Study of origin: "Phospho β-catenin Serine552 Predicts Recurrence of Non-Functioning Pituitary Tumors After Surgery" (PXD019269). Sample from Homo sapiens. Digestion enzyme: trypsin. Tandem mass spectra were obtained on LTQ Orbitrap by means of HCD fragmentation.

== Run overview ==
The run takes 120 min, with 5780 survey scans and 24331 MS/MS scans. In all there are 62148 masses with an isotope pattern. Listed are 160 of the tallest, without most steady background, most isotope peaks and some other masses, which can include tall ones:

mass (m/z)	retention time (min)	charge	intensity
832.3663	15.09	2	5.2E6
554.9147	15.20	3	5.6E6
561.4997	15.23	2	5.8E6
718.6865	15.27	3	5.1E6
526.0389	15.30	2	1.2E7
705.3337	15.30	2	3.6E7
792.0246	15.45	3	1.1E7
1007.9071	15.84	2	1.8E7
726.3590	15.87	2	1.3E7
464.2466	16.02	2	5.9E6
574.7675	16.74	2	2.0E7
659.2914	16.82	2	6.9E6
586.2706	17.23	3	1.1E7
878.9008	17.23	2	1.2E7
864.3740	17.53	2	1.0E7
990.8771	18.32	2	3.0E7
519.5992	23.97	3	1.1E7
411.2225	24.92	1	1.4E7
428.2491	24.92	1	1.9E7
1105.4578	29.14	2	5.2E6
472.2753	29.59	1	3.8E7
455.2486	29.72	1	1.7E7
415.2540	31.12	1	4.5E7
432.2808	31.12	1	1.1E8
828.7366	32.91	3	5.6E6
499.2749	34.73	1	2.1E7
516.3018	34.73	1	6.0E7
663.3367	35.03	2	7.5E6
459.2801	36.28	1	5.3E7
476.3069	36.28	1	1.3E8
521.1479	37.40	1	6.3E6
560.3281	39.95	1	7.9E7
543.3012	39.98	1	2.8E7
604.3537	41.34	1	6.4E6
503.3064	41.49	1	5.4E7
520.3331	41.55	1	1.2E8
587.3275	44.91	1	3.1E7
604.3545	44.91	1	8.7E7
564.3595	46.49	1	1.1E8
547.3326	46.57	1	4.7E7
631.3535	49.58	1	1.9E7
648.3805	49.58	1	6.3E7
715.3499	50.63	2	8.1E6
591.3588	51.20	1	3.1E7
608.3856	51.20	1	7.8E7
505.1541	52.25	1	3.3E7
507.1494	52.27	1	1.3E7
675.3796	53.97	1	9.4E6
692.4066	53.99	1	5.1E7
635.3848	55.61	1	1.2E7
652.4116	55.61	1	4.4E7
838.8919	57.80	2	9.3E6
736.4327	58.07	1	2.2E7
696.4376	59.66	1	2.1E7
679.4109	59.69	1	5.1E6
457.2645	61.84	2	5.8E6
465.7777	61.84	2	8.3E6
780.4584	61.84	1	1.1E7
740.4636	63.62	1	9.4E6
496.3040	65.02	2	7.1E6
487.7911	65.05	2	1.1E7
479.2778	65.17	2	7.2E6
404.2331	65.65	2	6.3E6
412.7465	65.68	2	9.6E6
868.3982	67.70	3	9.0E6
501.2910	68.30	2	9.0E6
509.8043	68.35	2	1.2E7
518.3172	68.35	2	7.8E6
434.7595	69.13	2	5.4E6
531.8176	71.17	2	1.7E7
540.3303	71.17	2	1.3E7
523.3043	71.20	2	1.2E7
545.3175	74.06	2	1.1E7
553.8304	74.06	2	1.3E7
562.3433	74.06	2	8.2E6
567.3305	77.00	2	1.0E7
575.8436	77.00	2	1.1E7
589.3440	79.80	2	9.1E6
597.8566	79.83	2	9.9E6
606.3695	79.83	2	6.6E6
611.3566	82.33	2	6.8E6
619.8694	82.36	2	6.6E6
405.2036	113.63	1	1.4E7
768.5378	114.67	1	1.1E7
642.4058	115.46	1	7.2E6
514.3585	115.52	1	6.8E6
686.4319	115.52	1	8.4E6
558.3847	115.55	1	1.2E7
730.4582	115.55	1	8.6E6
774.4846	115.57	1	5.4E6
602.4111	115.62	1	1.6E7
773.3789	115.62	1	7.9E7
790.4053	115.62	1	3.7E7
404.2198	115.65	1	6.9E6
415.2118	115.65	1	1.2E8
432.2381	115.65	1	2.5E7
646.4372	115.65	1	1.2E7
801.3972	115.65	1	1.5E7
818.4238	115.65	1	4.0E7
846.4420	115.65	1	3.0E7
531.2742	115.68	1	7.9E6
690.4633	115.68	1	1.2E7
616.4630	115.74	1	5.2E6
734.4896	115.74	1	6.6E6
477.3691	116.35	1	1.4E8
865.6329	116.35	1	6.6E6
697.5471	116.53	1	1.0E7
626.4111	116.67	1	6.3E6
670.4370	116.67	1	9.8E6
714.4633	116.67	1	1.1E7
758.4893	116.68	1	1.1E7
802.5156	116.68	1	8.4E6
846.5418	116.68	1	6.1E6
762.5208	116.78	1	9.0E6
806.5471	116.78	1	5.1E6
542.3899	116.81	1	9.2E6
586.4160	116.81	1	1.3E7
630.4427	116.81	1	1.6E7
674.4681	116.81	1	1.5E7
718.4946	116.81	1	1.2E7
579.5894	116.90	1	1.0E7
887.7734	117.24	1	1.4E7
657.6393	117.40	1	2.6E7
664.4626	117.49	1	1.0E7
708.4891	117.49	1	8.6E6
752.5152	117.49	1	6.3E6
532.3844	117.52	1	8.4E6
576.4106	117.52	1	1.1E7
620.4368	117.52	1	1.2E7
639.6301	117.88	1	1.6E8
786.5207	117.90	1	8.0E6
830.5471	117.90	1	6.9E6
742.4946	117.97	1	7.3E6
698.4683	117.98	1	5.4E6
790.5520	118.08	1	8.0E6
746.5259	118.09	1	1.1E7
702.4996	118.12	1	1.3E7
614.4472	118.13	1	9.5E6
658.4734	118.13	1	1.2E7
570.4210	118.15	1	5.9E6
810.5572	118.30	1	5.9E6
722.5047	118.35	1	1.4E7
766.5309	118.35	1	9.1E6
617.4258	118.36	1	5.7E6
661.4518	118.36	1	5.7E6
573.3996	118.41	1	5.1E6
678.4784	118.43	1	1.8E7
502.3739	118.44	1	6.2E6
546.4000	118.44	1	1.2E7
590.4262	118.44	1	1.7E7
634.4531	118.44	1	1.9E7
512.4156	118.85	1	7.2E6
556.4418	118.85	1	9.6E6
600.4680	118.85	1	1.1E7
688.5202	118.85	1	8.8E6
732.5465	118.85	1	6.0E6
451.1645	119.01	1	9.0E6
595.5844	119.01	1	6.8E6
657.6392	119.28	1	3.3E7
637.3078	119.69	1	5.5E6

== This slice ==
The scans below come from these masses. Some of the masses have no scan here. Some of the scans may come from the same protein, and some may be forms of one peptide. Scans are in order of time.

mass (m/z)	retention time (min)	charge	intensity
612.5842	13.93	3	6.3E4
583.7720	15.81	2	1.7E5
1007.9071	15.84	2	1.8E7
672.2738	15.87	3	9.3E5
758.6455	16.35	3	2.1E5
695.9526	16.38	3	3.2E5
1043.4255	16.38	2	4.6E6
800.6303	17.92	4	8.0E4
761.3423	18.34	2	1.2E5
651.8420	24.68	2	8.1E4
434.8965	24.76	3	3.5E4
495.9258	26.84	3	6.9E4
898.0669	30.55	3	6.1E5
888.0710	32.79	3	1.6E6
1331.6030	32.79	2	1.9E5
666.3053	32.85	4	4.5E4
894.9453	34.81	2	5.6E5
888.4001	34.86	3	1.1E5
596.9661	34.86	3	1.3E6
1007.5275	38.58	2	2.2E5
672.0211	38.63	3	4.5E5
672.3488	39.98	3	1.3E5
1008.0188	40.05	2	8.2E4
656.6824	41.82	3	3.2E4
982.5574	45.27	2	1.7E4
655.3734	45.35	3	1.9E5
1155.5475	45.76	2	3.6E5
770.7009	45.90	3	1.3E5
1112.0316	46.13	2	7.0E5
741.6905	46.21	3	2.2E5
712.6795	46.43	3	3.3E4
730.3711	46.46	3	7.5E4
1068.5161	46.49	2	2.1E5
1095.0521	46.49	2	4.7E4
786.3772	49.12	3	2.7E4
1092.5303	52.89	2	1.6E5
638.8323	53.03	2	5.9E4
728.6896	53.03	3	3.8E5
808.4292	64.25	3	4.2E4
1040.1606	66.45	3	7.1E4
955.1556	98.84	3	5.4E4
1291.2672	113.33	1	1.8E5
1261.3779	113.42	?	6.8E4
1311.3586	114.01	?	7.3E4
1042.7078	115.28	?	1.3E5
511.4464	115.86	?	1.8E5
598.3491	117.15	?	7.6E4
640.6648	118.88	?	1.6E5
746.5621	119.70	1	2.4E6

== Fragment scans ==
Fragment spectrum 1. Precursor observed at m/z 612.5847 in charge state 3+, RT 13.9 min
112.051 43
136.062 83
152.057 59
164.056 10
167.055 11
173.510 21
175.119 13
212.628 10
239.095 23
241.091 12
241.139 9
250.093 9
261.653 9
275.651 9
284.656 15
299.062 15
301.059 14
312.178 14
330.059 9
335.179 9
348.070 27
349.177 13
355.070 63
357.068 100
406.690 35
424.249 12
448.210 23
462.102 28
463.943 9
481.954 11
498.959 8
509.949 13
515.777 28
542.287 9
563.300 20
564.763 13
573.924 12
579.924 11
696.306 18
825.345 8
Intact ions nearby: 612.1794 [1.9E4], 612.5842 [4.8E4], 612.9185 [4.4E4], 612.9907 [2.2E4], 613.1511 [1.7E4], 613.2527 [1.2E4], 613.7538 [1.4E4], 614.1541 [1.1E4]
ID: [+229.1629]-GHGSEDTEDS[+79.9663]AEHR (0.90) / [+229.1629]-GHGSEDT[+79.9663]EDSAEHR (0.10)
These differ only in where the modification sits.
From: Sarcoplasmic reticulum histidine-rich calcium-binding protein (HRC, P23327)
Ion assignments, taking the likeliest candidate: 175.119 y1, 312.178 y2, 424.249 b2, 212.628 b2 2+, 241.139 b3 2+, 284.656 b4 2+, 349.177 b5 2+, 406.690 b6 2+, 696.306 y6-H3PO4, 825.345 y7-H3PO4, 275.651 b4-H2O 2+, 448.210 b7-H2O 2+, 579.924 precursor-H3PO4 3+

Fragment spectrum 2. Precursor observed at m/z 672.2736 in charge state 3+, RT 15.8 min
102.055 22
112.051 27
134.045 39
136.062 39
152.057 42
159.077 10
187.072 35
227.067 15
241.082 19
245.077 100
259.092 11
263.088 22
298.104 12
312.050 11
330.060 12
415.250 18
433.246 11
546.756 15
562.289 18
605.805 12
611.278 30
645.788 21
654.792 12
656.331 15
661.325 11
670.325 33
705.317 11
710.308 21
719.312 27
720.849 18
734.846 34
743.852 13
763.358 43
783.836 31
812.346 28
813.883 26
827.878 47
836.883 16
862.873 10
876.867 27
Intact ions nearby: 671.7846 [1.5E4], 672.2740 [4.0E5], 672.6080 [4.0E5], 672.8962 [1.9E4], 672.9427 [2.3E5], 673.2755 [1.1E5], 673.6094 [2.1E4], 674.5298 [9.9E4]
ID: [+229.1629]-GQPRS[+79.9663]QEESEEGEED (0.99)
From: Secretogranin-1 (CHGB, P05060)
Ion assignments: 134.045 y1, 263.088 y2, 415.250 b2, 546.756 b7 2+, 611.278 b8 2+, 654.792 b9 2+, 719.312 b10 2+, 783.836 b11 2+, 812.346 b12 2+, 876.867 b13 2+, 245.077 y2-H2O, 433.246 b6-H3PO4 2+, 562.289 b8-H3PO4 2+, 605.805 b9-H3PO4 2+, 645.788 b9-H2O 2+, 670.325 b10-H3PO4 2+, 710.308 b10-H2O 2+, 734.846 b11-H3PO4 2+, 763.358 b12-H3PO4 2+, 827.878 b13-H3PO4 2+, 159.077 int(EG-CO), 187.072 int(EG), 241.082 int(EE-H2O), 259.092 int(EE), 102.055 imm(E)

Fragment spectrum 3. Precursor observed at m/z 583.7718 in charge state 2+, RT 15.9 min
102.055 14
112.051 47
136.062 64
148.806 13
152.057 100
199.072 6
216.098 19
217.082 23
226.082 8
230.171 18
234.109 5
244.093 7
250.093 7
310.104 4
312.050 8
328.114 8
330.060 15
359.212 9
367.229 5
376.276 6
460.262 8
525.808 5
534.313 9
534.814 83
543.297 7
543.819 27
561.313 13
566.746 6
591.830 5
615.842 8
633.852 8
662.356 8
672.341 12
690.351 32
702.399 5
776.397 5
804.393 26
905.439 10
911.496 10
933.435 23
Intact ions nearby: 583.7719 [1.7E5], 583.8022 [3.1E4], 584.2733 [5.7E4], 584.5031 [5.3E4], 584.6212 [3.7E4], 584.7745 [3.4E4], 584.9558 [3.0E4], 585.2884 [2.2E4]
ID: [+229.1629]-ETTENENT (0.99)
From: Secretogranin-1 (CHGB, P05060)
Ion assignments: 234.109 y2, 359.212 b1, 460.262 b2, 561.313 b3, 690.351 b4, 804.393 b5, 933.435 b6, 102.055 y1-H2O, 216.098 y2-H2O, 217.082 y2-NH3, 543.297 b3-H2O, 672.341 b4-H2O, 662.356 a4, 776.397 a5, 905.439 a6, 230.171 cleaved tag

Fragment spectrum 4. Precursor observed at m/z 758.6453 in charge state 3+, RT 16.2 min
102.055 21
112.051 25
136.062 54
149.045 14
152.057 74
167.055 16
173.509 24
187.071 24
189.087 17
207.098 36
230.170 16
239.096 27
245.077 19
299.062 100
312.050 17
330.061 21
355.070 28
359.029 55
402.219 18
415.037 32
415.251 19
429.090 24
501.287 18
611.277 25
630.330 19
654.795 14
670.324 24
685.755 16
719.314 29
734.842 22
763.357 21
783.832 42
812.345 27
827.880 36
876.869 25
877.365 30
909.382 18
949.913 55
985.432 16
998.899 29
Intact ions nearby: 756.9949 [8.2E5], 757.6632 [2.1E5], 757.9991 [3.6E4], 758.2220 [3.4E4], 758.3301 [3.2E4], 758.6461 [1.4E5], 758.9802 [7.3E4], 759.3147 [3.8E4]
Against scan 2, this peptide measures about 259.12 Da heavier. The peaks in common include scan 2's b2, b8 2+, b9 2+, b10 2+, b11 2+, b12 2+ and b13 2+.
ID: [+229.1629]-GQPRS[+79.9663]QEESEEGEEDATS (0.80) / [+229.1629]-GQPRSQEES[+79.9663]EEGEEDATS (0.20)
These differ only in where the modification sits.
From: Secretogranin-1 (CHGB, P05060)
Ion assignments, taking the likeliest candidate: 207.098 y2, 415.251 b2, 611.277 b8 2+, 654.795 b9 2+, 719.314 b10 2+, 783.832 b11 2+, 812.345 b12 2+, 876.869 b13 2+, 998.899 b15 2+, 189.087 y2-H2O, 670.324 b10-H3PO4 2+, 734.842 b11-H3PO4 2+, 763.357 b12-H3PO4 2+, 827.880 b13-H3PO4 2+, 949.913 b15-H3PO4 2+, 985.432 b16-H3PO4 2+, 102.055 imm(E), 230.170 cleaved tag, 877.365 b13 2+ M+1

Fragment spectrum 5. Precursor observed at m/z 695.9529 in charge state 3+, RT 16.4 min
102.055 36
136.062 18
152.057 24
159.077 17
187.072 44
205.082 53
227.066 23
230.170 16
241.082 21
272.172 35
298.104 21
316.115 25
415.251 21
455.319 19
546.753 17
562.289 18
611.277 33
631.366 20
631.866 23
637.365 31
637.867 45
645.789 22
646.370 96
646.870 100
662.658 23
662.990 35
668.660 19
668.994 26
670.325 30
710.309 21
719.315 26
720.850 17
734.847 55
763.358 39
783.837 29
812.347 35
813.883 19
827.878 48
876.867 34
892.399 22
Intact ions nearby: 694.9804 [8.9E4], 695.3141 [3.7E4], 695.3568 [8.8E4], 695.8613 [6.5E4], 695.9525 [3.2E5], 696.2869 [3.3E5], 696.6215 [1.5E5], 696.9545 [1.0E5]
Compared with scan 2, this peptide measures about 71.04 Da heavier. Recurring here: that scan's b2, b7 2+, b8 2+, b10 2+, b11 2+, b12 2+ and b13 2+. Shifted by that mass: scan 2's y1 to 205.082 (y2 here).
ID: [+229.1629]-GQPRS[+79.9663]QEESEEGEEDA (0.98)
From: Secretogranin-1 (CHGB, P05060)
Ion assignments: 205.082 y2, 415.251 b2, 546.753 b7 2+, 611.277 b8 2+, 719.315 b10 2+, 783.837 b11 2+, 812.347 b12 2+, 876.867 b13 2+, 187.072 y2-H2O, 316.115 y3-H2O, 562.289 b8-H3PO4 2+, 645.789 b9-H2O 2+, 670.325 b10-H3PO4 2+, 710.309 b10-H2O 2+, 734.847 b11-H3PO4 2+, 763.358 b12-H3PO4 2+, 827.878 b13-H3PO4 2+, 892.399 b14-H3PO4 2+, 102.055 imm(E), 230.170 cleaved tag

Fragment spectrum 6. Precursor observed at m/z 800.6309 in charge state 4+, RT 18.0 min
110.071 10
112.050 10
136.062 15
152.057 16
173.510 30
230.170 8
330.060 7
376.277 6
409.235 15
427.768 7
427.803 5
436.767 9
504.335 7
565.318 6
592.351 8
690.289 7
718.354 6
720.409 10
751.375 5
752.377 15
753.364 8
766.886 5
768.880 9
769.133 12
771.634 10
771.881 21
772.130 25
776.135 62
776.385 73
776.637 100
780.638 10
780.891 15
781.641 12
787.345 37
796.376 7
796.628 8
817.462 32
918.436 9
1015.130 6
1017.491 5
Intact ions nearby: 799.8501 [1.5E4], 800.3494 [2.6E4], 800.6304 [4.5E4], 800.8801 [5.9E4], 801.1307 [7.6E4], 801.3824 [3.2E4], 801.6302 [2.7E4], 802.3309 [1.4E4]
ID: [+229.1629]-EK[+229.1629]SS[+79.9663]QESGEETGSQENHPQESK[+229.1629] (0.50) / [+229.1629]-EK[+229.1629]S[+79.9663]SQESGEETGSQENHPQESK[+229.1629] (0.35)
These differ only in where the modification sits.
From: Secretogranin-1 (CHGB, P05060)
Ion assignments, taking the likeliest candidate: 376.277 y1, 592.351 y3, 720.409 y4, 817.462 y5, 409.235 y5 2+, 436.767 b4-H3PO4 2+, 565.318 b6-H3PO4 2+, 1017.491 b15-H3PO4 2+, 776.135 precursor-H3PO4 4+, 796.376 precursor-NH3 4+, 110.071 imm(H), 230.170 cleaved tag, 776.385 precursor-H3PO4 4+ M+1, 776.637 precursor-H3PO4 4+ M+2, 796.628 precursor-NH3 4+ M+1

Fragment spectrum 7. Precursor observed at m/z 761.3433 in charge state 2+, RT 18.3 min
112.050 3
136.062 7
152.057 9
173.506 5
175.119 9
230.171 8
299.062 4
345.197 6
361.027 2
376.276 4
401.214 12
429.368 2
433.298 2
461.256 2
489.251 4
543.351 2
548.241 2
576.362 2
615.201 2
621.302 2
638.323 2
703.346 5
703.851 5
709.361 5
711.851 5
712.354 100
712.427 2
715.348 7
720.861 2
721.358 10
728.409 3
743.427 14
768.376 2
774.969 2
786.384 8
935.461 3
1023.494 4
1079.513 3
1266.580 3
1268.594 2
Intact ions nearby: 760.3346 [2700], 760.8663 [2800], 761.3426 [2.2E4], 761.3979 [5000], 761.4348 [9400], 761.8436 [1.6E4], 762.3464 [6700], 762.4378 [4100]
ID: [+229.1629]-DGSPEAPAS[+79.9663]PER (0.99)
From: Microtubule-associated protein 2 (MAP2, P11137)
Ion assignments: 175.119 y1, 401.214 y3, 345.197 b1, 489.251 b3, 715.348 b5, 786.384 b6, 638.323 y6-H3PO4, 709.361 y7-H3PO4, 935.461 y9-H3PO4, 1079.513 y11-H3PO4, 768.376 b6-H2O, 1023.494 b9-H3PO4, 461.256 a3, 712.354 precursor-H3PO4 2+, 230.171 cleaved tag

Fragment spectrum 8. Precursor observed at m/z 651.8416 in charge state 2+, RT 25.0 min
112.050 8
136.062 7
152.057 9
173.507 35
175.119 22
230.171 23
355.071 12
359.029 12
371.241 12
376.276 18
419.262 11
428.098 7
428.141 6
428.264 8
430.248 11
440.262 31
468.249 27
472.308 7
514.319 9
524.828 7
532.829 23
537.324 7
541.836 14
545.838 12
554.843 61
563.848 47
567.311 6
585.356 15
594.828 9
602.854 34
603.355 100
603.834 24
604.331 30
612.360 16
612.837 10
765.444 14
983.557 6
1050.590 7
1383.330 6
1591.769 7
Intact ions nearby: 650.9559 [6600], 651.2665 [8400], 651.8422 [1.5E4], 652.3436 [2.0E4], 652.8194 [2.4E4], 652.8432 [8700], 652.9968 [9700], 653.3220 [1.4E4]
ID: [+229.1629]-AAAAAPT[+79.9663]PPAR (0.90)
From: Serine/arginine repetitive matrix protein 3 (SRRM3, A6NNA2)
Ion assignments: 175.119 y1, 440.262 y4, 514.319 b4, 585.356 b5, 765.444 b7-H3PO4, 602.854 precursor-H3PO4 2+, 230.171 cleaved tag

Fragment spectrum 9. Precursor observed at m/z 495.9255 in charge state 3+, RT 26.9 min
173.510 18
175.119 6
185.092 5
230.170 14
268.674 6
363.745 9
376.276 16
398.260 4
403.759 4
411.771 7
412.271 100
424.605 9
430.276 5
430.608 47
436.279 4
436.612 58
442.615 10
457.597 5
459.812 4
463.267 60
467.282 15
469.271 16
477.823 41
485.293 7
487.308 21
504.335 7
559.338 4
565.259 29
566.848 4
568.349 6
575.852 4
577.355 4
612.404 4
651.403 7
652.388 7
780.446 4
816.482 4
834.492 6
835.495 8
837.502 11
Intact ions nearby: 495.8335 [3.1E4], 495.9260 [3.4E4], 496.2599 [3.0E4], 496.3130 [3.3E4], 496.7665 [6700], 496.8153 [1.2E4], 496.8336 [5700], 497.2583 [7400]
ID: [+229.1629]-S[+79.9663]VS[+79.9663]PPPK[+229.1629]R (0.98)
From: Serine/arginine-rich splicing factor 6 (SRSF6, Q13247)
Ion assignments: 175.119 y1, 363.745 y4 2+, 412.271 y5 2+, 612.404 y3-NH3, 403.759 y5-NH3 2+, 398.260 b2-H3PO4, 565.259 b3-H3PO4, 463.267 precursor-H3PO4 3+, 230.170 cleaved tag

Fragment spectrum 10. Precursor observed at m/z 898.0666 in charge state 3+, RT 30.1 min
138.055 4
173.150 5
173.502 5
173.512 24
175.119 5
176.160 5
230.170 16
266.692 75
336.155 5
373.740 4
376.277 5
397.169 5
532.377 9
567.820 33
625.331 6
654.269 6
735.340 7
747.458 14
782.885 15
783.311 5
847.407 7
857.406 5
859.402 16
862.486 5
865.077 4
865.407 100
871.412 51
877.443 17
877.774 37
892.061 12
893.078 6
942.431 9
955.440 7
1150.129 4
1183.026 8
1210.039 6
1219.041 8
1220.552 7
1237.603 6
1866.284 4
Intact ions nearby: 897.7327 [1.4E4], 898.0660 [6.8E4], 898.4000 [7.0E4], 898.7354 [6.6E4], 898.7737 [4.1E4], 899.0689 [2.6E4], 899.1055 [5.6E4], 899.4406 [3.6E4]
ID: [+229.1629]-S[+79.9663]QEESEEGEEDATSEVDK[+229.1629]R (0.99)
From: Secretogranin-1 (CHGB, P05060)
Ion assignments: 175.119 y1, 532.377 y2, 266.692 y2 2+, 373.740 y4 2+, 567.820 y8 2+, 625.331 y9 2+, 782.885 y12 2+, 847.407 y13 2+, 955.440 y15 2+, 397.169 b1, 654.269 b3, 783.311 b4, 865.407 precursor-H3PO4 3+, 892.061 precursor-H2O 3+, 230.170 cleaved tag

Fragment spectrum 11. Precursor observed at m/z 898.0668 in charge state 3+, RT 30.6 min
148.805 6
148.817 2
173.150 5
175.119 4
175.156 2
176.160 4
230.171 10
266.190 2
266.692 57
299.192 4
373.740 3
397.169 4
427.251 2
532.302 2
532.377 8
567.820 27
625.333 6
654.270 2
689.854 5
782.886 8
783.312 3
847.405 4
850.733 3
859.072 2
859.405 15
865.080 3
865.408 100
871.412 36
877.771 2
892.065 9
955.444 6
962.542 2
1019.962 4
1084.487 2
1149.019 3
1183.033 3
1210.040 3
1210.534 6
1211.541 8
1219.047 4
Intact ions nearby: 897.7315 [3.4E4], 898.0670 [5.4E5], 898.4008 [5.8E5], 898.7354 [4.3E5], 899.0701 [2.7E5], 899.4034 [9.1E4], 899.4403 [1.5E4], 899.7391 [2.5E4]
Same precursor as scan 10. Recurring here: that scan's y2, y2 2+, y4 2+, y8 2+, y9 2+, y12 2+, y13 2+ and y15 2+.
ID: [+229.1629]-S[+79.9663]QEESEEGEEDATSEVDK[+229.1629]R (0.99)
From: Secretogranin-1 (CHGB, P05060)
Ion assignments: 175.119 y1, 532.377 y2, 266.692 y2 2+, 373.740 y4 2+, 962.542 y6, 532.302 y7 2+, 567.820 y8 2+, 625.333 y9 2+, 689.854 y10 2+, 782.886 y12 2+, 847.405 y13 2+, 955.444 y15 2+, 1019.962 y16 2+, 1084.487 y17 2+, 397.169 b1, 654.270 b3, 783.312 b4, 427.251 b2-H3PO4, 865.408 precursor-H3PO4 3+, 892.065 precursor-H2O 3+, 230.171 cleaved tag

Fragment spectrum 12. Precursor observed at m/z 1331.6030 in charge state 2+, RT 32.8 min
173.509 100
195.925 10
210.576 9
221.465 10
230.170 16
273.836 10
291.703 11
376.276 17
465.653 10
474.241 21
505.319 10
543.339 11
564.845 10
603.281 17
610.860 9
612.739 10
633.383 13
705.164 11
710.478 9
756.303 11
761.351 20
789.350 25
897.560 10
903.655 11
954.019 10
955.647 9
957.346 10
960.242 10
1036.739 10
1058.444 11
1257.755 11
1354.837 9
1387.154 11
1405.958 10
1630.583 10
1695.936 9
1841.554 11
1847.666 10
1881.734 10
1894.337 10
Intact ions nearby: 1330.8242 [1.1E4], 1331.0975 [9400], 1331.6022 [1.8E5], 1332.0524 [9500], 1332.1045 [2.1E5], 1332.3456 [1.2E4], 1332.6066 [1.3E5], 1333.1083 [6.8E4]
ID: [+229.1629]-EDEGEPGDEGQLEDEGNQEK[+229.1629] (0.90)
From: Transcription elongation factor A protein-like 5 (TCEAL5, Q5H9L2)
Ion assignments: 376.276 y1, 505.319 y2, 633.383 y3, 474.241 b2, 603.281 b3, 789.350 b5, 1058.444 b8, 761.351 a5, 230.170 cleaved tag

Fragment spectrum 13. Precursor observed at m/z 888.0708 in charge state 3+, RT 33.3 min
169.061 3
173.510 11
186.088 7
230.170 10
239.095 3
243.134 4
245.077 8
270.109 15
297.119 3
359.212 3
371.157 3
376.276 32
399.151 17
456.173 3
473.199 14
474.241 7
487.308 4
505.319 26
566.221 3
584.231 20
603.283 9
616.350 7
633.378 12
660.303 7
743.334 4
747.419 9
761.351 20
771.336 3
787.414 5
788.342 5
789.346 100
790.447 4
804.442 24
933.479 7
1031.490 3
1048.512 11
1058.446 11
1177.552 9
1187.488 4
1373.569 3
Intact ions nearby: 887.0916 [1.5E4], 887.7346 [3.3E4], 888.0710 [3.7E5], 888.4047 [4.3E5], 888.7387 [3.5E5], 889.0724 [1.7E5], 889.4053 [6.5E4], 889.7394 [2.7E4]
The same neutral mass as scan 12, at another charge and at about the same time. Shared peaks include that scan's b2, b3, b5, b8, y1, y2 and y3.
ID: [+229.1629]-EDEGEPGDEGQLEDEGNQEK[+229.1629] (0.99)
From: Transcription elongation factor A protein-like 5 (TCEAL5, Q5H9L2)
Ion assignments: 376.276 y1, 505.319 y2, 633.378 y3, 747.419 y4, 804.442 y5, 933.479 y6, 1048.512 y7, 1177.552 y8, 359.212 b1, 474.241 b2, 603.283 b3, 660.303 b4, 789.346 b5, 1058.446 b8, 1187.488 b9, 487.308 y2-H2O, 616.350 y3-NH3, 787.414 y5-NH3, 1031.490 y7-NH3, 771.336 b5-H2O, 761.351 a5, 186.088 int(GQ), 243.134 int(LE), 245.077 int(DE), 270.109 int(PGD), 399.151 int(EPGD), 456.173 int(PGDEG), 584.231 int(PGDEGQ), 230.170 cleaved tag

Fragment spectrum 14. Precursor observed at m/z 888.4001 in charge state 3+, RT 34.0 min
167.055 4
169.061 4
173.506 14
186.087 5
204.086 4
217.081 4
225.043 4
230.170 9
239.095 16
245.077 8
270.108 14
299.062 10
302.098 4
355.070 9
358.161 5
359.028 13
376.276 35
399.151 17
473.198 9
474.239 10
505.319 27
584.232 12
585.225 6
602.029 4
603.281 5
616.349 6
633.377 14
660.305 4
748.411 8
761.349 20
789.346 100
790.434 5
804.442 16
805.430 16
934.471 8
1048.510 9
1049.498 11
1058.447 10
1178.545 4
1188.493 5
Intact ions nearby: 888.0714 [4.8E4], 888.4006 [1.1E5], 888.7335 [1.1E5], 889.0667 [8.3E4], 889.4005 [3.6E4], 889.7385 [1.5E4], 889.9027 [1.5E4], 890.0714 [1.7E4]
Compared with scan 12, the neutral mass is about 0.99 Da heavier. The peaks in common include that scan's b2, b3, b5, b8, y1, y2 and y3.
ID: [+229.1629]-EDEGEPGDEGQLEDEGN[+0.9840]QEK[+229.1629] (0.98)
From: Transcription elongation factor A protein-like 5 (TCEAL5, Q5H9L2)
Ion assignments: 376.276 y1, 505.319 y2, 633.377 y3, 748.411 y4, 805.430 y5, 934.471 y6, 1049.498 y7, 1178.545 y8, 474.239 b2, 603.281 b3, 660.305 b4, 789.346 b5, 1058.447 b8, 616.349 y3-NH3, 761.349 a5, 186.087 int(GQ), 217.081 int(DE-CO), 245.077 int(DE), 270.108 int(PGD), 302.098 int(DEG), 358.161 int(LED), 399.151 int(EPGD), 584.232 int(PGDEGQ), 230.170 cleaved tag

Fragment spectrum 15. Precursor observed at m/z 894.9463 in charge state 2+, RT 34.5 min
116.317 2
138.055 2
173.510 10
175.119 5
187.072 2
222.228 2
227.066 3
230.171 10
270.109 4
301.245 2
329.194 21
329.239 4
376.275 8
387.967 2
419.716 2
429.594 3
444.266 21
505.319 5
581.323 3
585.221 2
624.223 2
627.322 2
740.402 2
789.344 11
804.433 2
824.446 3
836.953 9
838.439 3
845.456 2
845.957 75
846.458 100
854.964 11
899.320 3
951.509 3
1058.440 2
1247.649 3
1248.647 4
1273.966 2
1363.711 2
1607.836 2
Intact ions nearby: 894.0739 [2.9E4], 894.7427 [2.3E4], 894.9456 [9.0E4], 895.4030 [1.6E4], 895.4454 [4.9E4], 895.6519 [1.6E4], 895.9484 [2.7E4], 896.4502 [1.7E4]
ID: [+229.1629]-VDHGAEIITQS[+79.9663]PGR (0.90) / [+229.1629]-VDHGAEIIT[+79.9663]QSPGR (0.05)
These differ only in where the modification sits.
From: Microtubule-associated protein 2 (MAP2, P11137)
Ion assignments, taking the likeliest candidate: 175.119 y1, 329.194 y3, 329.239 b1, 444.266 b2, 581.323 b3, 951.509 b7, 627.322 y6-H3PO4, 740.402 y7-H3PO4, 1247.649 y12-H3PO4, 301.245 a1, 845.957 precursor-H3PO4 2+, 230.171 cleaved tag, 846.458 precursor-H3PO4 2+ M+1, 1248.647 y12-H3PO4 M+1

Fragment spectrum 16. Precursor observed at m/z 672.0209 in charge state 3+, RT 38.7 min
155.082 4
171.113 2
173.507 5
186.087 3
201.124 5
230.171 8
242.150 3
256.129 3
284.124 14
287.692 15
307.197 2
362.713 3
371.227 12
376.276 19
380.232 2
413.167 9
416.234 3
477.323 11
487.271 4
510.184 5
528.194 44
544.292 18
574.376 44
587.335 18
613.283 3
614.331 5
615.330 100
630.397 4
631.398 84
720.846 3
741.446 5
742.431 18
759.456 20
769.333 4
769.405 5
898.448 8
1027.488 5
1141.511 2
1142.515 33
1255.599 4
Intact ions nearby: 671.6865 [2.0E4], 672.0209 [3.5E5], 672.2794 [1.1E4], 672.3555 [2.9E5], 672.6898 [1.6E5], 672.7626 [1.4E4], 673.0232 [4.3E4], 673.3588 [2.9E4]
ID: [+229.1629]-GEAGAPGEEDIQGPTK[+229.1629] (0.99)
From: Secretogranin-1 (CHGB, P05060)
Ion assignments: 376.276 y1, 477.323 y2, 574.376 y3, 287.692 y3 2+, 631.398 y4, 759.456 y5, 380.232 y5 2+, 416.234 b2, 487.271 b3, 544.292 b4, 615.330 b5, 769.405 b7, 898.448 b8, 1027.488 b9, 1142.515 b10, 1255.599 b11, 307.197 y4-H2O 2+, 741.446 y5-H2O, 742.431 y5-NH3, 371.227 y5-H2O 2+, 614.331 y9-H2O 2+, 587.335 a5, 155.082 int(PG), 186.087 int(QG), 242.150 int(IQ), 256.129 int(GPT), 284.124 int(PGE), 413.167 int(PGEE), 528.194 int(PGEED), 230.171 cleaved tag

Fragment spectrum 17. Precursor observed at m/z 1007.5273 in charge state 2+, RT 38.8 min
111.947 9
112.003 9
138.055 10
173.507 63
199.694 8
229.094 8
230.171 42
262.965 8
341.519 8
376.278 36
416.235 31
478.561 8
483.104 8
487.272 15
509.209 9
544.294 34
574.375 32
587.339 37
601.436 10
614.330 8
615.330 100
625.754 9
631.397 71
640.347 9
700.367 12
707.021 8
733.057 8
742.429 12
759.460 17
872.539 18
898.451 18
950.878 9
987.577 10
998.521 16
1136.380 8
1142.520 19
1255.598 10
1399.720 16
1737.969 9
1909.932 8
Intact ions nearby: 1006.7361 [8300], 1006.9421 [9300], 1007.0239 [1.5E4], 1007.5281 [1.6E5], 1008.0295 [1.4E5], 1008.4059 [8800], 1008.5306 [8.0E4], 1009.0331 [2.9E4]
Same neutral mass as scan 16, at another charge and at about the same time. The peaks in common include that scan's b5, b8, b10, b11, y1, y3, y4 and y5.
ID: [+229.1629]-GEAGAPGEEDIQGPTK[+229.1629] (0.99)
From: Secretogranin-1 (CHGB, P05060)
Ion assignments: 376.278 y1, 574.375 y3, 631.397 y4, 759.460 y5, 872.539 y6, 987.577 y7, 1399.720 y11, 700.367 y11 2+, 416.235 b2, 487.272 b3, 544.294 b4, 615.330 b5, 898.451 b8, 1142.520 b10, 1255.598 b11, 742.429 y5-NH3, 614.330 y9-H2O 2+, 587.339 a5, 998.521 precursor-H2O 2+, 230.171 cleaved tag

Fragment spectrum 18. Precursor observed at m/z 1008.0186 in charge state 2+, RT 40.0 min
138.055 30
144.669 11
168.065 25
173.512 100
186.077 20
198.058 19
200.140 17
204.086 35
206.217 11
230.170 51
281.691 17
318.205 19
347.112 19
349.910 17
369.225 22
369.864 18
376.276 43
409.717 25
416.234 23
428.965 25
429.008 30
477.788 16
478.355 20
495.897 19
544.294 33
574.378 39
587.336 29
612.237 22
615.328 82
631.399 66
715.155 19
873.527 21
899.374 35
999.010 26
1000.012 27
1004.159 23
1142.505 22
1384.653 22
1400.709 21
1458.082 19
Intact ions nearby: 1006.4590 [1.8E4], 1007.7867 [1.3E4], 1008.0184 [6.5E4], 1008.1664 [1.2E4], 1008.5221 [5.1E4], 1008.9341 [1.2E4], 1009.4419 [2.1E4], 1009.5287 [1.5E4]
Relative to scan 16, the neutral mass is about 0.98 Da heavier. The peaks in common include that scan's b2, b4, b5, y1, y3 and y4.
ID: [+229.1629]-GEAGAPGEEDIQ[+0.9840]GPTK[+229.1629] (0.90)
From: Secretogranin-1 (CHGB, P05060)
Ion assignments: 376.276 y1, 574.378 y3, 631.399 y4, 873.527 y6, 1400.709 y11, 416.234 b2, 544.294 b4, 615.328 b5, 1384.653 b12, 587.336 a5, 999.010 precursor-H2O 2+, 230.170 cleaved tag

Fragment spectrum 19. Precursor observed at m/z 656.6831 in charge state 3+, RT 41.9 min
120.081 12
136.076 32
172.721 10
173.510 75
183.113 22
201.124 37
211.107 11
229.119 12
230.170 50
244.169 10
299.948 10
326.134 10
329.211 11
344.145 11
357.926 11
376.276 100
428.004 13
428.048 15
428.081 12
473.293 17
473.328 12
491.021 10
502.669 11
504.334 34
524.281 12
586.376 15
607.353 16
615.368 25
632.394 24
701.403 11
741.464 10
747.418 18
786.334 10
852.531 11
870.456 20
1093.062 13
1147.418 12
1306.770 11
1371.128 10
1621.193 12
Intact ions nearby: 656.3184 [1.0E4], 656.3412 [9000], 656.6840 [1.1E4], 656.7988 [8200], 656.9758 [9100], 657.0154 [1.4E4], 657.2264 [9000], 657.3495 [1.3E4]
ID: EVDLK[+229.1629]DYEDQQK[+229.1629] (0.99)
From: Fibrinogen alpha chain (FGA, P02671)
Ion assignments: 376.276 y1, 504.334 y2, 632.394 y3, 747.418 y4, 870.456 y10 2+, 229.119 b2, 344.145 b3, 615.368 y3-NH3, 211.107 b2-H2O, 326.134 b3-H2O, 201.124 a2, 473.293 int(K[+229.1629]D), 586.376 int(DLK[+229.1629]), 701.403 int(DLK[+229.1629]D), 136.076 imm(Y), 230.170 cleaved tag

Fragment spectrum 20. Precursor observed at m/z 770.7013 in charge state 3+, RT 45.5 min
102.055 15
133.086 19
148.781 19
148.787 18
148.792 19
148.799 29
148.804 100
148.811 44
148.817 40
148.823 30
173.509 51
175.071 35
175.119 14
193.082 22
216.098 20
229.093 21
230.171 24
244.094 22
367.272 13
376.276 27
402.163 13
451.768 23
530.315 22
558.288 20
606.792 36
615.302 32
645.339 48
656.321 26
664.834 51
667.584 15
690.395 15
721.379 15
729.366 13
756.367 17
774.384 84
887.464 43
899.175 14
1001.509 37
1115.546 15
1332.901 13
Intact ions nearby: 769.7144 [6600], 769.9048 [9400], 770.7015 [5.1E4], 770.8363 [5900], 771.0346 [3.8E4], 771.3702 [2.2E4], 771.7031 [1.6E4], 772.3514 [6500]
ID: [+229.1629]-NSVDELNNNVEAVSQTSSSS (0.90)
From: Fibrinogen beta chain (FGB, P02675)
Ion assignments: 193.082 y2, 530.315 b3, 645.339 b4, 774.384 b5, 887.464 b6, 1001.509 b7, 1115.546 b8, 175.071 y2-H2O, 756.367 b5-H2O, 102.055 imm(E), 230.171 cleaved tag

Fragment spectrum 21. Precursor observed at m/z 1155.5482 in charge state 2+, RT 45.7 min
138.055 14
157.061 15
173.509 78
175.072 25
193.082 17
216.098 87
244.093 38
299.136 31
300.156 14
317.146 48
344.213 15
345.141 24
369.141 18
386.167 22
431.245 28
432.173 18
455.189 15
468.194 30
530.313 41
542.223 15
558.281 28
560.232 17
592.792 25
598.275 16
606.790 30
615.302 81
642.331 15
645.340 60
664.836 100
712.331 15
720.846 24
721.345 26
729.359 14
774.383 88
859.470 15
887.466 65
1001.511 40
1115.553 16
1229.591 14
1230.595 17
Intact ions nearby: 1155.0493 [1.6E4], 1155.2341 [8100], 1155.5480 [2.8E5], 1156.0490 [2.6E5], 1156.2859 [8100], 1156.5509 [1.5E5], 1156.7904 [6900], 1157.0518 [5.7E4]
Same neutral mass as scan 20, in a different charge state and at about the same time. The peaks in common include scan 20's b3, b4, b5, b6, b7, b8 and y2.
ID: [+229.1629]-NSVDELNNNVEAVSQTSSSS (0.99)
From: Fibrinogen beta chain (FGB, P02675)
Ion assignments: 193.082 y2, 468.194 y5, 344.213 b1, 431.245 b2, 530.313 b3, 645.340 b4, 774.383 b5, 887.466 b6, 1001.511 b7, 1115.553 b8, 1229.591 b9, 175.072 y2-H2O, 859.470 a6, 299.136 int(SQT-H2O), 300.156 int(VEA), 317.146 int(SQT), 1230.595 b9 M+1

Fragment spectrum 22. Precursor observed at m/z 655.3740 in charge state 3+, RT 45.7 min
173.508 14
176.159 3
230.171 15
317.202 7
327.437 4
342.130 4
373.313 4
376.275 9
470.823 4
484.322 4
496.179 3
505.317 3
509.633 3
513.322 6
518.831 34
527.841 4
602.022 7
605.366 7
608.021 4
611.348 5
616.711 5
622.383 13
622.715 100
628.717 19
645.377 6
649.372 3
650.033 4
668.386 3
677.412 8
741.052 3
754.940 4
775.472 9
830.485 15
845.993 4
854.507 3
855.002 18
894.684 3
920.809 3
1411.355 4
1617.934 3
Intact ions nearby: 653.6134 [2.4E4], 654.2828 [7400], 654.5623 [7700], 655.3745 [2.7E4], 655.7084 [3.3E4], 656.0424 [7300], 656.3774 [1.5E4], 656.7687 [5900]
ID: [+229.1629]-SPVPK[+229.1629]S[+79.9663]PVEEK[+229.1629] (0.99)
From: Neurofilament medium polypeptide (NEFM, P07197)
Ion assignments: 376.275 y1, 505.317 y2, 830.485 y5, 317.202 b1, 513.322 b3, 484.322 b5 2+, 677.412 y8-H3PO4 2+, 775.472 y10-H3PO4 2+, 518.831 b6-H3PO4 2+, 622.715 precursor-H3PO4 3+, 649.372 precursor-H2O 3+, 230.171 cleaved tag

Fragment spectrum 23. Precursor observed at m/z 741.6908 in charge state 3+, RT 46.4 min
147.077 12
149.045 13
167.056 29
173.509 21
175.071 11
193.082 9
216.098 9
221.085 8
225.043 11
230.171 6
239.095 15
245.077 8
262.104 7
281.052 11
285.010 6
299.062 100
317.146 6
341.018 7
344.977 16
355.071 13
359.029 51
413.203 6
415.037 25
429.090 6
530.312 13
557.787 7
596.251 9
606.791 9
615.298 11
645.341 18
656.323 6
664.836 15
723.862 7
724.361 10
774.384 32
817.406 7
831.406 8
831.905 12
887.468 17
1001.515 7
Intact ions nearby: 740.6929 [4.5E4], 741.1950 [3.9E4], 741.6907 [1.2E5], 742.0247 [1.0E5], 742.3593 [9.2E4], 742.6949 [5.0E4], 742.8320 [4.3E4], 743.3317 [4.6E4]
Relative to scan 21, this peptide measures about 87.03 Da lighter. The peaks in common include scan 21's b3, b4, b5, b6, b7 and y2.
ID: [+229.1629]-NSVDELNNNVEAVSQTSSS (0.90)
From: Fibrinogen beta chain (FGB, P02675)
Ion assignments: 193.082 y2, 596.251 y6, 530.312 b3, 645.341 b4, 774.384 b5, 887.468 b6, 1001.515 b7, 175.071 y2-H2O, 262.104 y3-H2O, 317.146 int(SQT), 230.171 cleaved tag

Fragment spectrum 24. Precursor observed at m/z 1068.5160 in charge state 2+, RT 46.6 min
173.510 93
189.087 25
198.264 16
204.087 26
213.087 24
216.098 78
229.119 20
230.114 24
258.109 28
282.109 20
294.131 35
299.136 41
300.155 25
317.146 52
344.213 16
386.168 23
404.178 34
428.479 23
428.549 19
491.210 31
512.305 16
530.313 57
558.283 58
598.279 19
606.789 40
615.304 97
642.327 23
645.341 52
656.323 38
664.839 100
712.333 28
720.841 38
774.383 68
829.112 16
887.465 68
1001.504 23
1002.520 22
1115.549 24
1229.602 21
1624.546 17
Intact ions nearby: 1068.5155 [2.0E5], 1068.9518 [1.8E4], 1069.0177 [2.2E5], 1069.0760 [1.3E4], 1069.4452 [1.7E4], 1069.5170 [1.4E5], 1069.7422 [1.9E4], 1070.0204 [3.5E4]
Against scan 23, this peptide measures about 87.03 Da lighter. Recurring here: scan 23's b3, b4, b5, b6 and b7.
ID: [+229.1629]-NSVDELNNNVEAVSQTSS (0.99)
From: Fibrinogen beta chain (FGB, P02675)
Ion assignments: 294.131 y3, 344.213 b1, 530.313 b3, 645.341 b4, 774.383 b5, 887.465 b6, 1001.504 b7, 1115.549 b8, 1229.602 b9, 404.178 y4-H2O, 491.210 y5-H2O, 512.305 b3-H2O, 299.136 int(SQT-H2O), 300.155 int(VEA), 317.146 int(SQT)

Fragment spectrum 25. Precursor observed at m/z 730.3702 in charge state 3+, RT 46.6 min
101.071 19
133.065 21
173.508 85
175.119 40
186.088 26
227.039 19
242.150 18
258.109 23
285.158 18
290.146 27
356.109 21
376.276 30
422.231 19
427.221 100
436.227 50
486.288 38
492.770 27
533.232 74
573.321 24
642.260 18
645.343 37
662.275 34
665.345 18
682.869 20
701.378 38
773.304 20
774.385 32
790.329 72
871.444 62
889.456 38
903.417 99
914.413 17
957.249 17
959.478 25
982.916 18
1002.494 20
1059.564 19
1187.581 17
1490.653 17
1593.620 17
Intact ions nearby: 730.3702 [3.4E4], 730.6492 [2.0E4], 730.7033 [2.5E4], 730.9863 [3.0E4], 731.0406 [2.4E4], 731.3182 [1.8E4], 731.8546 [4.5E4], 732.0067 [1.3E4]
ID: [+229.1629]-QQSQTSIGQVIQEGGEDR (0.99)
From: Intraflagellar transport protein 81 homolog (IFT81, Q8WYA0)
Ion assignments: 175.119 y1, 290.146 y2, 533.232 y5, 662.275 y6, 790.329 y7, 903.417 y8, 1002.494 y9, 486.288 b2, 573.321 b3, 701.378 b4, 889.456 b6, 1059.564 b8, 773.304 y7-NH3, 871.444 b6-H2O, 186.088 int(GQ), 242.150 int(IQ), 258.109 int(QE), 285.158 int(GQV), 101.071 imm(Q)

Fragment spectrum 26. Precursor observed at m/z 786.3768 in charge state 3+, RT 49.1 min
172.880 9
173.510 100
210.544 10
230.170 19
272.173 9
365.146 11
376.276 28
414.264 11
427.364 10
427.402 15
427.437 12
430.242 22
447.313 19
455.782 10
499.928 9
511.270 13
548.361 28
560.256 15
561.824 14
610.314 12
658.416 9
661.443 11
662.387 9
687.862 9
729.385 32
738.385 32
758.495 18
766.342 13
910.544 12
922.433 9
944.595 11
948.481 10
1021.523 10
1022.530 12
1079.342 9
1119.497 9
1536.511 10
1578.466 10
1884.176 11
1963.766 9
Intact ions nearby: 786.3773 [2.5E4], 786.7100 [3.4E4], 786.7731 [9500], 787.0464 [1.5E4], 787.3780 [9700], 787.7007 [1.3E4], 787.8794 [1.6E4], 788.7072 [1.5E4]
ID: [+229.1629]-SHSS[+79.9663]PSLNPDTS[+79.9663]PITAK[+229.1629] (0.55) / [+229.1629]-SHS[+79.9663]SPSLNPDTS[+79.9663]PITAK[+229.1629] (0.15) / [+229.1629]-SHSSPS[+79.9663]LNPDTS[+79.9663]PITAK[+229.1629] (0.10) / [+229.1629]-S[+79.9663]HSSPSLNPDTS[+79.9663]PITAK[+229.1629] (0.10)
These differ only in where the modification sits.
From: PH and SEC7 domain-containing protein 3 (PSD3, Q9NYI0)
Ion assignments, taking the likeliest candidate: 376.276 y1, 447.313 y2, 548.361 y3, 661.443 y4, 758.495 y5, 1119.497 b8, 560.256 b8 2+, 414.264 y6-H3PO4 2+, 610.314 b4-H3PO4, 1021.523 b8-H3PO4, 511.270 b8-H3PO4 2+, 230.170 cleaved tag, 1022.530 b8-H3PO4 M+1

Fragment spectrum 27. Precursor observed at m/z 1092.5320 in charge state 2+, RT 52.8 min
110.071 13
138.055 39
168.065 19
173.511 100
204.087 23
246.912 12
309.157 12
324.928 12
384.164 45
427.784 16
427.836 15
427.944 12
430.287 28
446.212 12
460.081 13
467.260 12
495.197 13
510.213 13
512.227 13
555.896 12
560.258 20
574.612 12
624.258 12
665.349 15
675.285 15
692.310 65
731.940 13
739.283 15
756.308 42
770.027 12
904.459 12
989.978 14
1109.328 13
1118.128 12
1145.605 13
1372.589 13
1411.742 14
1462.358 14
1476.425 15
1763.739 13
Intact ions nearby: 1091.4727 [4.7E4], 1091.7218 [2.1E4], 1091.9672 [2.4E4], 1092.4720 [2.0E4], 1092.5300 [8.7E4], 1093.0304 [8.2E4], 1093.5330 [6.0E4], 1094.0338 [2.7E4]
ID: [+229.1629]-SLLSNVEGDNAVP[+15.9949]MQHNN (0.30) / [+229.1629]-SLLSNVEGDNAVPM[+15.9949]QHNN (0.25)
These differ only in where the modification sits.
From: Carbonic anhydrase 1 (CA1, P00915), if the peptide is right
Ion assignments, taking the likeliest candidate: 384.164 y3, 512.227 y4, 756.308 y6, 430.287 b2, 495.197 y4-NH3, 739.283 y6-NH3, 1411.742 b12-NH3, 510.213 int(P[+15.9949]MQH), 624.258 int(P[+15.9949]MQHN), 110.071 imm(H)

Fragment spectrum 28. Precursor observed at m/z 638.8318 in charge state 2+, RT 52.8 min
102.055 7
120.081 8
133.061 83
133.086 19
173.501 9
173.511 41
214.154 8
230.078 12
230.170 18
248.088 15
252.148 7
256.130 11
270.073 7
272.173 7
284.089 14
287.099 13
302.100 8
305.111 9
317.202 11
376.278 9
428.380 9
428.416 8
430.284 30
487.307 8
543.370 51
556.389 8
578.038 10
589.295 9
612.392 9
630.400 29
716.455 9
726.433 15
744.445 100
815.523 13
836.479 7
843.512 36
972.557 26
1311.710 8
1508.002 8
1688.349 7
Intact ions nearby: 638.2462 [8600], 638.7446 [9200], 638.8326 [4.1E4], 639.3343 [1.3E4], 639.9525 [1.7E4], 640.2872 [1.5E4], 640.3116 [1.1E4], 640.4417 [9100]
ID: [+229.1629]-SLLSNVEGDN (0.99)
From: Carbonic anhydrase 1 (CA1, P00915)
Ion assignments: 133.061 y1, 248.088 y2, 305.111 y3, 317.202 b1, 430.284 b2, 543.370 b3, 630.400 b4, 744.445 b5, 843.512 b6, 972.557 b7, 230.078 y2-H2O, 287.099 y3-H2O, 612.392 b4-H2O, 726.433 b5-H2O, 716.455 a5, 815.523 a6, 284.089 int(EGD-H2O), 302.100 int(EGD), 102.055 imm(E), 230.170 cleaved tag

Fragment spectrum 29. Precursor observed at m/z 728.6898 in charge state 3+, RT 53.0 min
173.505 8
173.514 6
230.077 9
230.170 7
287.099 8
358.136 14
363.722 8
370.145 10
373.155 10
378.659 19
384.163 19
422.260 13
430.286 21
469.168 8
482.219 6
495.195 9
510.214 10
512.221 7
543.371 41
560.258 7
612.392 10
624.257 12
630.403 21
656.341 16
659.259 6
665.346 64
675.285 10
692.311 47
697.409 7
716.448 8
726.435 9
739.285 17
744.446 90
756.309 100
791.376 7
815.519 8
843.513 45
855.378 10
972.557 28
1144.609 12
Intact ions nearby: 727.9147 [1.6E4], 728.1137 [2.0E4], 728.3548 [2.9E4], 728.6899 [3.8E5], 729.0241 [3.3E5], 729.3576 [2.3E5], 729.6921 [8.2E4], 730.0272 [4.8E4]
Compared with scan 28, the neutral mass is about 907.40 Da heavier. The two peak together, so the shorter may have broken off the longer in the ion source. Shared peaks include that scan's b2, b3, b4, b5, b6 and b7.
ID: [+229.1629]-SLLSNVEGDNAVPM[+15.9949]QHNN (0.95) / [+229.1629]-SLLSNVEGDNAVP[+15.9949]MQHNN (0.05)
These differ only in where the modification sits.
From: Carbonic anhydrase 1 (CA1, P00915)
Ion assignments, taking the likeliest candidate: 384.163 y3, 512.221 y4, 659.259 y5, 756.309 y6, 378.659 y6 2+, 855.378 y7, 430.286 b2, 543.371 b3, 630.403 b4, 744.446 b5, 843.513 b6, 972.557 b7, 1144.609 b9, 230.077 y2-NH3, 495.195 y4-NH3, 692.311 y6-CH4SO, 739.285 y6-NH3, 370.145 y6-NH3 2+, 791.376 y7-CH4SO, 612.392 b4-H2O, 726.435 b5-H2O, 716.448 a5, 815.519 a6, 287.099 int(GDN), 358.136 int(GDNA), 373.155 int(PM[+15.9949]Q), 510.214 int(PM[+15.9949]QH), 624.257 int(PM[+15.9949]QHN), 230.170 cleaved tag

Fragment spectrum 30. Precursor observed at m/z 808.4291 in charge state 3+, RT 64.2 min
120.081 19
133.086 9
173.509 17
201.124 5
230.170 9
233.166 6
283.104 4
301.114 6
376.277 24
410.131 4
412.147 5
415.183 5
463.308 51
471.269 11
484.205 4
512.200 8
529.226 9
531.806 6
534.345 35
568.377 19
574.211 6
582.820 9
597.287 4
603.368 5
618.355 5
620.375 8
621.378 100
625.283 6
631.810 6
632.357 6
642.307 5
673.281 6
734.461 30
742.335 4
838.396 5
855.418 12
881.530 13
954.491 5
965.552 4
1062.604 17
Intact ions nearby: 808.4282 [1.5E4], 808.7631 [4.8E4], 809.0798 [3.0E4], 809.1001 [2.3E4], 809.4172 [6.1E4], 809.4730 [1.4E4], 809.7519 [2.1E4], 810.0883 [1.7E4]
ID: [+229.1629]-RLS[+79.9663]PPGGSGSGVPGGGPLLPAAGR (0.45) / [+229.1629]-RLSPPGGS[+79.9663]GSGVPGGGPLLPAAGR (0.10) / [+229.1629]-RLSPPGGSGS[+79.9663]GVPGGGPLLPAAGR (0.05)
These differ only in where the modification sits.
From: Neuroligin-2 (NLGN2, Q8NFZ4), if the peptide is right
Ion assignments, taking the likeliest candidate: 471.269 y5, 965.552 y11, 1062.604 y12, 531.806 y12 2+, 631.810 b11 2+, 568.377 b3-H3PO4, 582.820 b11-H3PO4 2+, 632.357 b12-H3PO4 2+, 855.418 b17-NH3 2+, 230.170 cleaved tag

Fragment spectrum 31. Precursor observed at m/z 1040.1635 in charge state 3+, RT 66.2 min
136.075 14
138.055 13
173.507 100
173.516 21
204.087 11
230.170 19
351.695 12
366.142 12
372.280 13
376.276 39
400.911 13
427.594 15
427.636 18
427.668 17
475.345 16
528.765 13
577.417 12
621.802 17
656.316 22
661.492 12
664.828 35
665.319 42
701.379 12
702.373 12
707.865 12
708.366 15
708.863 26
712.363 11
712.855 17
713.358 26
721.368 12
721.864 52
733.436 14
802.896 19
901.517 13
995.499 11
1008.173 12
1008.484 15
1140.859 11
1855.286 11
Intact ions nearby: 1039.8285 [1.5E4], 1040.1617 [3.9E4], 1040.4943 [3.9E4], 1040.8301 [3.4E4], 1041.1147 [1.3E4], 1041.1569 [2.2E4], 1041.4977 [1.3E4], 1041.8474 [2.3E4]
ID: [+229.1629]-ERADEPQWSLYPSDSQVS[+79.9663]EEVK[+229.1629] via the M+1 peak (0.85)
From: Secretogranin-1 (CHGB, P05060)
Ion assignments: 376.276 y1, 475.345 y2, 733.436 y4, 665.319 y9 2+, 701.379 b4, 664.828 b9 2+, 721.368 b10 2+, 802.896 b11 2+, 901.517 y6-H3PO4, 708.366 y11-H3PO4 2+, 656.316 b9-NH3 2+, 712.363 b10-H2O 2+, 712.855 b10-NH3 2+, 136.075 imm(Y), 230.170 cleaved tag, 708.863 y11-H3PO4 2+ M+1, 713.358 b10-NH3 2+ M+1, 721.864 b10 2+ M+1

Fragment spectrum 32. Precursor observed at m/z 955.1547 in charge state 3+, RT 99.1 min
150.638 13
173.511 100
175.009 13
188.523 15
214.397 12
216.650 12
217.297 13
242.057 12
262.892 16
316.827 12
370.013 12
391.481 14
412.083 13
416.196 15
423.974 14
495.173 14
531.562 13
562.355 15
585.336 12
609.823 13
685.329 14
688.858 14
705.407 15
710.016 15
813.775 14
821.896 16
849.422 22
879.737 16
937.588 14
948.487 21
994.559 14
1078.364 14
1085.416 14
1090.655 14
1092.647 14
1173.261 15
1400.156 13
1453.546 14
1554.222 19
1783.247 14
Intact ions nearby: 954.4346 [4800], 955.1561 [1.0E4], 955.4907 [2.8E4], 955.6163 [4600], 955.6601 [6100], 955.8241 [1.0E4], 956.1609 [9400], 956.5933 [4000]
ID: [+229.1629]-IDFEDVIAEPEGTHSFDGIWK[+229.1629] (0.65)
From: Caveolin-1 (CAV1, Q03135), if the peptide is right
Ion assignments: 562.355 y2, 994.559 y6, 609.823 y8 2+, 688.858 y10 2+, 849.422 b5, 948.487 b6

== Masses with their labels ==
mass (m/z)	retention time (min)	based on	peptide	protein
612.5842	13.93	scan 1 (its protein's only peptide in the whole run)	[+229.1629]-GHGSEDTEDS[+79.9663]AEHR (site uncertain)	HRC (rests on one peptide)
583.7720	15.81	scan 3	[+229.1629]-ETTENENT	CHGB
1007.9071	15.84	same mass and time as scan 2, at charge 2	[+229.1629]-GQPRS[+79.9663]QEESEEGEED	CHGB
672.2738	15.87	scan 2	[+229.1629]-GQPRS[+79.9663]QEESEEGEED	CHGB
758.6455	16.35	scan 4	[+229.1629]-GQPRS[+79.9663]QEESEEGEEDATS (site uncertain)	CHGB
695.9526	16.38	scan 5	[+229.1629]-GQPRS[+79.9663]QEESEEGEEDA	CHGB
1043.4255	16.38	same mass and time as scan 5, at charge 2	[+229.1629]-GQPRS[+79.9663]QEESEEGEEDA	CHGB
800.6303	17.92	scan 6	[+229.1629]-EK[+229.1629]SS[+79.9663]QESGEETGSQENHPQESK[+229.1629] (site uncertain)	CHGB
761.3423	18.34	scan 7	[+229.1629]-DGSPEAPAS[+79.9663]PER	MAP2
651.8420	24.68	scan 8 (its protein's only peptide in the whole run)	[+229.1629]-AAAAAPT[+79.9663]PPAR	SRRM3 (rests on one peptide)
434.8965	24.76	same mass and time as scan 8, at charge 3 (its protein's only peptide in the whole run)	[+229.1629]-AAAAAPT[+79.9663]PPAR	SRRM3 (rests on one peptide)
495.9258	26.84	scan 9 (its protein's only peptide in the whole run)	[+229.1629]-S[+79.9663]VS[+79.9663]PPPK[+229.1629]R	SRSF6 (rests on one peptide)
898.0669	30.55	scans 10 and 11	[+229.1629]-S[+79.9663]QEESEEGEEDATSEVDK[+229.1629]R	CHGB
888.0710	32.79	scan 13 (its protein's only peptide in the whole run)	[+229.1629]-EDEGEPGDEGQLEDEGNQEK[+229.1629]	TCEAL5 (rests on one peptide)
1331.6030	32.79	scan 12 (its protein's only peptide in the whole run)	[+229.1629]-EDEGEPGDEGQLEDEGNQEK[+229.1629]	TCEAL5 (rests on one peptide)
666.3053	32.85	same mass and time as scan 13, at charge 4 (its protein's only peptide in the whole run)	[+229.1629]-EDEGEPGDEGQLEDEGNQEK[+229.1629]	TCEAL5 (rests on one peptide)
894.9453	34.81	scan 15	[+229.1629]-VDHGAEIITQS[+79.9663]PGR (site uncertain)	MAP2
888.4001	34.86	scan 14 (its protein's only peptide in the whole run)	[+229.1629]-EDEGEPGDEGQLEDEGN[+0.9840]QEK[+229.1629]	TCEAL5 (rests on one peptide)
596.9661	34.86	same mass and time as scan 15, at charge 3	[+229.1629]-VDHGAEIITQS[+79.9663]PGR (site uncertain)	MAP2
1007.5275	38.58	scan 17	[+229.1629]-GEAGAPGEEDIQGPTK[+229.1629]	CHGB
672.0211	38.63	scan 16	[+229.1629]-GEAGAPGEEDIQGPTK[+229.1629]	CHGB
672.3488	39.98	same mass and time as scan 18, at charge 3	[+229.1629]-GEAGAPGEEDIQ[+0.9840]GPTK[+229.1629]	CHGB
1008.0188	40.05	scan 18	[+229.1629]-GEAGAPGEEDIQ[+0.9840]GPTK[+229.1629]	CHGB
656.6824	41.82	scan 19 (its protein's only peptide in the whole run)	EVDLK[+229.1629]DYEDQQK[+229.1629]	FGA (rests on one peptide)
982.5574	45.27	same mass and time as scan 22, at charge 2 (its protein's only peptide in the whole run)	[+229.1629]-SPVPK[+229.1629]S[+79.9663]PVEEK[+229.1629]	NEFM (rests on one peptide)
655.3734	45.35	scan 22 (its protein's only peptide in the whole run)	[+229.1629]-SPVPK[+229.1629]S[+79.9663]PVEEK[+229.1629]	NEFM (rests on one peptide)
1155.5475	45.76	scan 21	[+229.1629]-NSVDELNNNVEAVSQTSSSS	FGB
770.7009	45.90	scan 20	[+229.1629]-NSVDELNNNVEAVSQTSSSS	FGB
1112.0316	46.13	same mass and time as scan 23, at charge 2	[+229.1629]-NSVDELNNNVEAVSQTSSS	FGB
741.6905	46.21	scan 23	[+229.1629]-NSVDELNNNVEAVSQTSSS	FGB
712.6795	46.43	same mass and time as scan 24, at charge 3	[+229.1629]-NSVDELNNNVEAVSQTSS	FGB
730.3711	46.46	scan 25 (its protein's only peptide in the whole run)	[+229.1629]-QQSQTSIGQVIQEGGEDR	IFT81 (rests on one peptide)
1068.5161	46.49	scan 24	[+229.1629]-NSVDELNNNVEAVSQTSS	FGB
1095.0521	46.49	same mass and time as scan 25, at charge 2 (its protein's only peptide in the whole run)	[+229.1629]-QQSQTSIGQVIQEGGEDR	IFT81 (rests on one peptide)
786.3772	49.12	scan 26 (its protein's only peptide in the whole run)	[+229.1629]-SHSS[+79.9663]PSLNPDTS[+79.9663]PITAK[+229.1629] (site uncertain)	PSD3 (rests on one peptide)
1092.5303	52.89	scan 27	[+229.1629]-SLLSNVEGDNAVP[+15.9949]MQHNN (only a guess)	CA1, if the peptide is right
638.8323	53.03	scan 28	[+229.1629]-SLLSNVEGDN	CA1
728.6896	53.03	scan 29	[+229.1629]-SLLSNVEGDNAVPM[+15.9949]QHNN (site uncertain)	CA1
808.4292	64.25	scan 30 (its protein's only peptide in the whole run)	[+229.1629]-RLS[+79.9663]PPGGSGSGVPGGGPLLPAAGR (only a guess)	NLGN2, if the peptide is right (rests on one peptide)
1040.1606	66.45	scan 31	[+229.1629]-ERADEPQWSLYPSDSQVS[+79.9663]EEVK[+229.1629] via the M+1 peak	CHGB
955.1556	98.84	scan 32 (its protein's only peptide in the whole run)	[+229.1629]-IDFEDVIAEPEGTHSFDGIWK[+229.1629] (uncertain)	CAV1, if the peptide is right (rests on one peptide)
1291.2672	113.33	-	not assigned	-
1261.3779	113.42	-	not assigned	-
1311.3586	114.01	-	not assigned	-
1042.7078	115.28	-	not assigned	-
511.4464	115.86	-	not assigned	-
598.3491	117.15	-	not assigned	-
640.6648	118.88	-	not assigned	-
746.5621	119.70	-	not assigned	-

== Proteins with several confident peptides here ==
- Scans 2, 3, 4, 5, 6, 10, 11, 16, 17, 18 and 31: 8 peptides of Secretogranin-1 (CHGB, P05060). These scans cover residues 72-79, 102-117, 132-153 and 233-277 of its 677 residues.
- Scans 7 and 15: 2 peptides of Microtubule-associated protein 2 (MAP2, P11137). These scans cover residues 1345-1356 and 1772-1785 of its 1827 residues.
- Scans 20, 21, 23 and 24: 3 peptides of Fibrinogen beta chain (FGB, P02675). These scans cover residues 125-144 of its 491 residues.
- Scans 28 and 29: 2 peptides of Carbonic anhydrase 1 (CA1, P00915). These scans cover residues 229-246 of its 261 residues. Scan 27 may belong here too.